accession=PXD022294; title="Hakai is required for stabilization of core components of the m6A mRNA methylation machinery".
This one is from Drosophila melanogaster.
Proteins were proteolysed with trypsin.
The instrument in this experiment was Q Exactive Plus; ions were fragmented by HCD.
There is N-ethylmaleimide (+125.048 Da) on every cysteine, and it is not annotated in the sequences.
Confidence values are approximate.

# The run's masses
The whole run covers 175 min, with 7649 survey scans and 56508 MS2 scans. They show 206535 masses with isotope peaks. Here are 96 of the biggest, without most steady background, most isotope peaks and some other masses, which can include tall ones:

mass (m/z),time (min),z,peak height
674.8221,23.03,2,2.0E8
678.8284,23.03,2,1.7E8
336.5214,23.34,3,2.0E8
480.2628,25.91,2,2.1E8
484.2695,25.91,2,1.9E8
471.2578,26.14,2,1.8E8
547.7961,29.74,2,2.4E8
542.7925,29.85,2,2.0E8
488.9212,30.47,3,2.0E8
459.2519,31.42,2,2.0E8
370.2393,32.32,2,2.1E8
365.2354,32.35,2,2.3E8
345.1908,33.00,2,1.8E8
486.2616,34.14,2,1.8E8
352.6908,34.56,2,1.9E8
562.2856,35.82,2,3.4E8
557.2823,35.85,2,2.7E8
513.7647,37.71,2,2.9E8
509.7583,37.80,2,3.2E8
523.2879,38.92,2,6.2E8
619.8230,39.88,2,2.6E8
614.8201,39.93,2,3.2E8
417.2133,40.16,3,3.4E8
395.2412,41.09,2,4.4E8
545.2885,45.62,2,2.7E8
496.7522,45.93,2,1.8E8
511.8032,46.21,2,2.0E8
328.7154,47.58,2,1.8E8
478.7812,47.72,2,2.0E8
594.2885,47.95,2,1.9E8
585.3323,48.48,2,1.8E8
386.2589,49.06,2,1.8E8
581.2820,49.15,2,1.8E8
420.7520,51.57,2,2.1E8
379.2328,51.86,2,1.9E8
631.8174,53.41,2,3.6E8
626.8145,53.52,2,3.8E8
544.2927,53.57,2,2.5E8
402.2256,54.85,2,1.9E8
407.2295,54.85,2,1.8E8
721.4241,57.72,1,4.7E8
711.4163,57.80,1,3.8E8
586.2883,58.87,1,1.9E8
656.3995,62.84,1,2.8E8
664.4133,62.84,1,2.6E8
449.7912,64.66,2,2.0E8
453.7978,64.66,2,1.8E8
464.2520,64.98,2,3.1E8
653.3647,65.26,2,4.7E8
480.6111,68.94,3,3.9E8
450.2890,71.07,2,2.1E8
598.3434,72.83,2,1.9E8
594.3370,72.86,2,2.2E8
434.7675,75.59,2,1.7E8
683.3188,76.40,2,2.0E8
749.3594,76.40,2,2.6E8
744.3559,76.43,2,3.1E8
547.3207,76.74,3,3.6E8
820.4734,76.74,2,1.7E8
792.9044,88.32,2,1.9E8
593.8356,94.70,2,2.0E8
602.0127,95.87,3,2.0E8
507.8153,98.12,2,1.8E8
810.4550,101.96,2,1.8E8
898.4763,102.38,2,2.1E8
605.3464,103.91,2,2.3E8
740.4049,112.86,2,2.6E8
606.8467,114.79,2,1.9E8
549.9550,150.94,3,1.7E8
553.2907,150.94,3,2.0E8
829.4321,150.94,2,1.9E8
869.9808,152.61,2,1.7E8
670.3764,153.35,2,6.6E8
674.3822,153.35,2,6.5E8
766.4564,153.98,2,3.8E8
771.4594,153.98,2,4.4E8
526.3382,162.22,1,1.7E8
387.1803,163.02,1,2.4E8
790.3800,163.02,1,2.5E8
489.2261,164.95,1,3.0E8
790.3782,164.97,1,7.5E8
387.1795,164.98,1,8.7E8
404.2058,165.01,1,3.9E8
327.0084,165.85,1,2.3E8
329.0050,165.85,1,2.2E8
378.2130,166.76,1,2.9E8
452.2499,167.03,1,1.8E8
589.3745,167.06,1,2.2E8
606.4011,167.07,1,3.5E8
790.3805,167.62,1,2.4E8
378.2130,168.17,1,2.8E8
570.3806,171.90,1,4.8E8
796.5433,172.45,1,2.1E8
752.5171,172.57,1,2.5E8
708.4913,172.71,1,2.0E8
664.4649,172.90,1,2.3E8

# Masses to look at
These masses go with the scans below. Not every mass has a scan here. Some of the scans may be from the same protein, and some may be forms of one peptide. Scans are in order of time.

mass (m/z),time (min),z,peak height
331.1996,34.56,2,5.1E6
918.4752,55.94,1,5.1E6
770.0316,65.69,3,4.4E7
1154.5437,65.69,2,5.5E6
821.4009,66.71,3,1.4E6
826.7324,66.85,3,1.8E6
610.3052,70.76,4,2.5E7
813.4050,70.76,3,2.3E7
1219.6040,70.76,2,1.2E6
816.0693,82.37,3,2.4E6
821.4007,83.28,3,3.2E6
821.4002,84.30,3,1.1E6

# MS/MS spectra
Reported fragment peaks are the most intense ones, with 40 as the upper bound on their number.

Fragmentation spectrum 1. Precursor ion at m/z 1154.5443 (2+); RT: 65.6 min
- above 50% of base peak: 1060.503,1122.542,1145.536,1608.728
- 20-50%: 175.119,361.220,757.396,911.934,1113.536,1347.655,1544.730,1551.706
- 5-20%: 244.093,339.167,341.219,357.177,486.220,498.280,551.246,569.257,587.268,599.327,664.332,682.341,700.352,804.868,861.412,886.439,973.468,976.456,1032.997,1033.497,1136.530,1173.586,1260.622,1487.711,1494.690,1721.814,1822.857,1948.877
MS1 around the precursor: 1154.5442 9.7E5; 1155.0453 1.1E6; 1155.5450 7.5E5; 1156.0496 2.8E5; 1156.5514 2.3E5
Peptide candidates:
#1 ENLETLGGM[+15.9949]SSISSEGTTHSVR (prob. 0.99)
Explained peaks: y(1)+ = 175.119, b(2)+ = 244.093, b(3)-H2O+ = 339.167, b(3)+ = 357.177, y(3)+ = 361.220, b(4)+ = 486.220, y(4)+ = 498.280, b(5)-H2O+ = 569.257, b(5)+ = 587.268, y(5)+ = 599.327, b(6)-H2O+ = 682.341, b(6)+ = 700.352, y(7)+ = 757.396, y(16)++ = 804.868, y(17)++ = 861.412, y(8)+ = 886.439, y(18)++ = 911.934, y(9)+ = 973.468, y(19)++ = 976.456, y(20)++ = 1032.997, y(20)++ 13C = 1033.497, y(10)+ = 1060.503, precursor-CH4SO++ = 1122.542, precursor-H2O++ = 1145.536, y(11)+ = 1173.586, y(12)+ = 1260.622, y(13)+ = 1347.655, y(15)-CH4SO+ = 1487.711, y(14)+ = 1494.690, y(16)-CH4SO+ = 1544.730, y(17)+ = 1721.814, y(18)+ = 1822.857

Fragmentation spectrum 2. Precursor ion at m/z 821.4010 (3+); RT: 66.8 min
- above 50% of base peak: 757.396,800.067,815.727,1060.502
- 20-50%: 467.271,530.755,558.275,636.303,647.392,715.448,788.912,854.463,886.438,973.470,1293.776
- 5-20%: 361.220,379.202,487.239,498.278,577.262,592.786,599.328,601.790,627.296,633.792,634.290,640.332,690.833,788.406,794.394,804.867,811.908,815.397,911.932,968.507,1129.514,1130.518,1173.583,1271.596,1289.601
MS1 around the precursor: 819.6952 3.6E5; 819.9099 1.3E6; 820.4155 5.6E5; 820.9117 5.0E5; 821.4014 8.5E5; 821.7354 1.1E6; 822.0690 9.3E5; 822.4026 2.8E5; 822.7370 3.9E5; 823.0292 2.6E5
Relative to scan 1, this peptide measures about 154.11 Da heavier. Shared peaks include scan 1's y(5)+, y(7)+, y(8)+, y(9)+, y(10)+, y(11)+, y(16)++ and y(18)++. Moved by the same mass: scan 1's b(4)+ to 640.332 (b(5)+ here), b(6)+ to 854.463 (b(7)+ here).
Peptide candidates:
#1 [+26.0157]-KENLETLGGM[+15.9949]SSISSEGTTHSVR (prob. 0.80)
Explained peaks: y(3)+ = 361.220, y(7)++ = 379.202, y(9)++ = 487.239, y(4)+ = 498.278, y(10)++ = 530.755, b(10)++ = 558.275, b(11)-H2O++ = 592.786, y(5)+ = 599.328, b(11)++ = 601.790, b(12)-H2O++ = 636.303, b(5)+ = 640.332, y(7)+ = 757.396, precursor-CH4SO+++ = 800.067, y(16)++ = 804.867, precursor-H2O+++ = 815.397, precursor-NH3+++ = 815.727, b(7)+ = 854.463, y(8)+ = 886.438, y(18)++ = 911.932, b(9)+ = 968.507, y(9)+ = 973.470, y(10)+ = 1060.502, y(11)+ = 1173.583, b(12)-H2O+ = 1271.596, b(12)+ = 1289.601

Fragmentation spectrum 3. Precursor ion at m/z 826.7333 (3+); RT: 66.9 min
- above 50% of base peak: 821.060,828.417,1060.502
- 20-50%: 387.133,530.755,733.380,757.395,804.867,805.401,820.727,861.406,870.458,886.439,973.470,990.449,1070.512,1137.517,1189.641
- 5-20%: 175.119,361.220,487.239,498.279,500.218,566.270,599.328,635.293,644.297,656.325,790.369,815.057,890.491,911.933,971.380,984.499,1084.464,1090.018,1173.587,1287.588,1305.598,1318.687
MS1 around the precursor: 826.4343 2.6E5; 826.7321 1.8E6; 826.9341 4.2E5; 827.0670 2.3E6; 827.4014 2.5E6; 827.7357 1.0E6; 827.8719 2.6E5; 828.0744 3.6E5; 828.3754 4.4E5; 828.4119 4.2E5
Against scan 1, the neutral mass is about 170.10 Da heavier. The peaks in common include scan 1's y(5)+, y(7)+, y(8)+, y(9)+, y(10)+, y(11)+, y(16)++ and y(18)++. Shifted by that mass: that scan's b(4)+ to 656.325 (b(5)+ here), b(6)+ to 870.458 (b(7)+ here).
Peptide candidates:
#1 [+42.0106]-KENLETLGGM[+15.9949]SSISSEGTTHSVR (prob. 0.85)
Explained peaks: y(1)+ = 175.119, y(3)+ = 361.220, y(9)++ = 487.239, y(4)+ = 498.279, y(10)++ = 530.755, b(10)++ = 566.270, y(5)+ = 599.328, b(12)-H2O++ = 644.297, b(5)+ = 656.325, y(7)+ = 757.395, y(16)++ = 804.867, precursor-CH4SO+++ = 805.401, precursor-H2O+++ = 820.727, precursor-NH3+++ = 821.060, b(16)++ = 861.406, b(7)+ = 870.458, y(8)+ = 886.439, y(18)++ = 911.933, y(9)+ = 973.470, b(9)+ = 984.499, y(10)+ = 1060.502, y(21)++ = 1090.018, y(11)+ = 1173.587, b(12)-H2O+ = 1287.588, b(12)+ = 1305.598

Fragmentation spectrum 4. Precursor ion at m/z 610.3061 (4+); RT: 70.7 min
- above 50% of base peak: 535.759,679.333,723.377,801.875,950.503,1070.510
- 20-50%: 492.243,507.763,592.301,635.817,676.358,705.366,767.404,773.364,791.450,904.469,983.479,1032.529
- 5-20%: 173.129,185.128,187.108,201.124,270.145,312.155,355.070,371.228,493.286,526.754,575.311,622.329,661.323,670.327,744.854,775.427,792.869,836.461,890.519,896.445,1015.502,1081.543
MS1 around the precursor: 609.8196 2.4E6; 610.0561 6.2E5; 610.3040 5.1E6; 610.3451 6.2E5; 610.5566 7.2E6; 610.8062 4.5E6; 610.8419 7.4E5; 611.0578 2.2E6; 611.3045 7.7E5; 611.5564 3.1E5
Peptide candidates:
#1 K[+8.0142]ENLETLGGMSSISSEGTTHSVR[+10.0083] (prob. 0.99)
Explained peaks: SI-CO internal = 173.129, y(1)+ = 185.128, SV internal = 187.108, SI internal = 201.124, y(3)+ = 371.228, y(9)++ = 492.243, b(4)+ = 493.286, y(10)-H2O++ = 526.754, y(10)++ = 535.759, y(11)++ = 592.301, b(5)+ = 622.329, y(12)++ = 635.817, y(13)-H2O++ = 670.327, y(13)++ = 679.333, b(6)-H2O+ = 705.366, b(6)+ = 723.377, y(14)++ = 744.854, y(7)+ = 767.404, y(15)++ = 773.364, y(16)-H2O++ = 792.869, y(16)++ = 801.875, b(7)+ = 836.461, y(8)+ = 896.445, b(9)+ = 950.503, y(9)+ = 983.479, y(10)+ = 1070.510, b(10)+ = 1081.543

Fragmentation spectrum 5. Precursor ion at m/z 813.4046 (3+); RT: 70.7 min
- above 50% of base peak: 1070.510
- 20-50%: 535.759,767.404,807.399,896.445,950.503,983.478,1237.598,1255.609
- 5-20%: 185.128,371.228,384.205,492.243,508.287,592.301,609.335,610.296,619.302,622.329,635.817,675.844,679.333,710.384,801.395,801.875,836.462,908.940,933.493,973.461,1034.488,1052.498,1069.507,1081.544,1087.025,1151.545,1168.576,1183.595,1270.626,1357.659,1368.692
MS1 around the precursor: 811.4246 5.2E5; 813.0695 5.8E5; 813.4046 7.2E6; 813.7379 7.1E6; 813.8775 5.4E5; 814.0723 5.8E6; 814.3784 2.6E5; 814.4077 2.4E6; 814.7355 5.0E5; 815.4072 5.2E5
Same neutral mass as scan 4, in a different charge state and at about the same time. Recurring here: scan 4's y(9)+, y(9)++, y(10)+, y(10)++, y(11)++, y(12)++, y(13)++ and y(16)++.
Peptide candidates:
#1 K[+8.0142]ENLETLGGMSSISSEGTTHSVR[+10.0083] (prob. 0.99)
Explained peaks: y(1)+ = 185.128, y(3)+ = 371.228, y(7)++ = 384.205, y(9)++ = 492.243, y(4)+ = 508.287, y(10)++ = 535.759, y(11)++ = 592.301, y(5)+ = 609.335, b(12)-H2O++ = 619.302, b(5)+ = 622.329, y(12)++ = 635.817, b(13)-H2O++ = 675.844, y(13)++ = 679.333, y(6)+ = 710.384, y(7)+ = 767.404, y(16)++ = 801.875, precursor-H2O+++ = 807.399, b(7)+ = 836.462, y(8)+ = 896.445, y(18)++ = 908.940, b(9)+ = 950.503, y(19)++ = 973.461, y(9)+ = 983.478, b(20)++ = 1034.488, y(10)-H2O+ = 1052.498, y(10)+ = 1070.510, b(10)+ = 1081.544, y(21)++ = 1087.025, y(22)++ = 1151.545, b(11)+ = 1168.576, y(11)+ = 1183.595, b(12)-H2O+ = 1237.598, b(12)+ = 1255.609, y(12)+ = 1270.626, y(13)+ = 1357.659, b(13)+ = 1368.692

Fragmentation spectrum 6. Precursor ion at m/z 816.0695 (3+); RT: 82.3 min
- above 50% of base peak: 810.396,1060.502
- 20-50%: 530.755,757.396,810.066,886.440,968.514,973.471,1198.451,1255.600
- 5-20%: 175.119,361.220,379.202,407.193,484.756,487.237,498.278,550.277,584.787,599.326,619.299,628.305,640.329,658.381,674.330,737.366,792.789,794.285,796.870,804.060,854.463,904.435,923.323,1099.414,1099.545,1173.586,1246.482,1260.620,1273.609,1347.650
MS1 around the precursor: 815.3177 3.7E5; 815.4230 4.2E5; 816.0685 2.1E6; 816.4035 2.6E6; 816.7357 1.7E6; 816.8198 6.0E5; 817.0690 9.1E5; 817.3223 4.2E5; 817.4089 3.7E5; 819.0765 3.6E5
Compared with scan 3, the neutral mass is about 31.99 Da lighter. Shared peaks include scan 3's y(5)+, y(7)+, y(8)+, y(9)+, y(9)++, y(10)+, y(10)++ and y(11)+. Shifted by that mass, divided by the ion's charge: that scan's b(10)++ to 550.277, b(12)+ to 1273.609.
Peptide candidates:
#1 [+26.0157]-KENLETLGGMSSISSEGTTHSVR (prob. 0.85)
Explained peaks: y(1)+ = 175.119, y(3)+ = 361.220, y(7)++ = 379.202, b(9)++ = 484.756, y(9)++ = 487.237, y(4)+ = 498.278, y(10)++ = 530.755, b(10)++ = 550.277, b(11)-H2O++ = 584.787, y(5)+ = 599.326, b(12)-H2O++ = 628.305, b(5)+ = 640.329, y(13)++ = 674.330, b(14)++ = 737.366, y(7)+ = 757.396, y(16)++ = 796.870, precursor-H2O+++ = 810.066, precursor-NH3+++ = 810.396, b(7)+ = 854.463, y(8)+ = 886.440, b(9)+ = 968.514, y(9)+ = 973.471, y(10)+ = 1060.502, b(10)+ = 1099.545, y(11)+ = 1173.586, b(12)-H2O+ = 1255.600, y(12)+ = 1260.620, b(12)+ = 1273.609, y(13)+ = 1347.650

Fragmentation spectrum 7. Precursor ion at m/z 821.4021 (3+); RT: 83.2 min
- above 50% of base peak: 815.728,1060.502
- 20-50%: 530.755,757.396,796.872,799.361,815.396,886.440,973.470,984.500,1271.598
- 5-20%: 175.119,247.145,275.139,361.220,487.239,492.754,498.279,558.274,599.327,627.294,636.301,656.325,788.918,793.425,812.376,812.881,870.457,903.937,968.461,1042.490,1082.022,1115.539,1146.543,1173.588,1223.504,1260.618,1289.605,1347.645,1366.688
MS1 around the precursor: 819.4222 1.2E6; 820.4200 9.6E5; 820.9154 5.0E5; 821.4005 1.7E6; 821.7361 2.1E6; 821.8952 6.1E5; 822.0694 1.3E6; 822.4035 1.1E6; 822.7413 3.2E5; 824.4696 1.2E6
Relative to scan 3, the neutral mass is about 15.99 Da lighter. Recurring here: scan 3's y(5)+, y(7)+, y(8)+, y(9)+, y(9)++, y(10)+, y(10)++ and y(11)+. Moved by the same mass, divided by the ion's charge: that scan's b(10)++ to 558.274, b(12)+ to 1289.605, y(16)++ to 796.872, y(18)++ to 903.937, y(21)++ to 1082.022.
Peptide candidates:
#1 [+42.0106]-KENLETLGGMSSISSEGTTHSVR (prob. 0.90)
Explained peaks: y(1)+ = 175.119, y(3)+ = 361.220, y(9)++ = 487.239, b(9)++ = 492.754, y(4)+ = 498.279, y(10)++ = 530.755, b(10)++ = 558.274, y(5)+ = 599.327, b(12)-H2O++ = 636.301, b(5)+ = 656.325, y(7)+ = 757.396, y(16)++ = 796.872, precursor-H2O+++ = 815.396, precursor-NH3+++ = 815.728, b(7)+ = 870.457, y(8)+ = 886.440, y(18)++ = 903.937, y(19)++ = 968.461, y(9)+ = 973.470, b(9)+ = 984.500, y(10)-H2O+ = 1042.490, y(10)+ = 1060.502, y(21)++ = 1082.022, b(10)+ = 1115.539, y(22)++ = 1146.543, y(11)+ = 1173.588, y(12)+ = 1260.618, b(12)-H2O+ = 1271.598, b(12)+ = 1289.605, y(13)+ = 1347.645

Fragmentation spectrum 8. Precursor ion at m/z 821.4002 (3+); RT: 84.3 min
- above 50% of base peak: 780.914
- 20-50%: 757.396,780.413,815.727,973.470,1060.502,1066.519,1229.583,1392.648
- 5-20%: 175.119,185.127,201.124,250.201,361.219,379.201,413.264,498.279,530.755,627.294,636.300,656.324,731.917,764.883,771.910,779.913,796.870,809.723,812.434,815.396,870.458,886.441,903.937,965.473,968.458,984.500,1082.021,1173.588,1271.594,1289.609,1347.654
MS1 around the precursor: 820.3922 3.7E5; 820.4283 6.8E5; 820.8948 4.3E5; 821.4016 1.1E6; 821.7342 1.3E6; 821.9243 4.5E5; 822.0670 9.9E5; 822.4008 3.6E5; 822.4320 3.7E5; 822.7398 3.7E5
Same precursor as scan 7. Shared peaks include that scan's y(10)+, y(10)++, y(11)+, y(13)+, y(16)++, y(18)++, y(19)++ and y(21)++.
Peptide candidates:
#1 [+42.0106]-KENLETLGGMSSISSEGTTHSVR (prob. 0.85)
Explained peaks: y(1)+ = 175.119, SI internal = 201.124, y(3)+ = 361.219, y(7)++ = 379.201, y(4)+ = 498.279, y(10)++ = 530.755, b(12)-H2O++ = 636.300, b(5)+ = 656.324, y(7)+ = 757.396, y(16)++ = 796.870, precursor-H2O+++ = 815.396, precursor-NH3+++ = 815.727, b(7)+ = 870.458, y(8)+ = 886.441, y(18)++ = 903.937, y(19)++ = 968.458, y(9)+ = 973.470, b(9)+ = 984.500, y(10)+ = 1060.502, y(21)++ = 1082.021, y(11)+ = 1173.588, b(12)-H2O+ = 1271.594, b(12)+ = 1289.609, y(13)+ = 1347.654

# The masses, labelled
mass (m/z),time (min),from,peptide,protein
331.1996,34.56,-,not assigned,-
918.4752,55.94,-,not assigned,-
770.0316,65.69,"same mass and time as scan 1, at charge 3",ENLETLGGM[+15.9949]SSISSEGTTHSVR,Fim
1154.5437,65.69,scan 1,ENLETLGGM[+15.9949]SSISSEGTTHSVR,Fim
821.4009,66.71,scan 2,[+26.0157]-KENLETLGGM[+15.9949]SSISSEGTTHSVR (uncertain),"Fim, if the peptide is right"
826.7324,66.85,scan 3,[+42.0106]-KENLETLGGM[+15.9949]SSISSEGTTHSVR,Fim
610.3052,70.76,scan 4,K[+8.0142]ENLETLGGMSSISSEGTTHSVR[+10.0083],Fim
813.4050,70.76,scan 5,K[+8.0142]ENLETLGGMSSISSEGTTHSVR[+10.0083],Fim
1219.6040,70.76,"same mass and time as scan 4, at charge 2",K[+8.0142]ENLETLGGMSSISSEGTTHSVR[+10.0083],Fim
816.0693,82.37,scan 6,[+26.0157]-KENLETLGGMSSISSEGTTHSVR,Fim
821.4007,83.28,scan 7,[+42.0106]-KENLETLGGMSSISSEGTTHSVR,Fim
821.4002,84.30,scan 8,[+42.0106]-KENLETLGGMSSISSEGTTHSVR,Fim

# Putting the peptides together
- Scans 1, 3, 4, 5, 6, 7 and 8: 2 peptides of Fimbrin (Fim, O61604). These scans cover residues 102-124 of its 640 residues. Scan 2 may belong here too.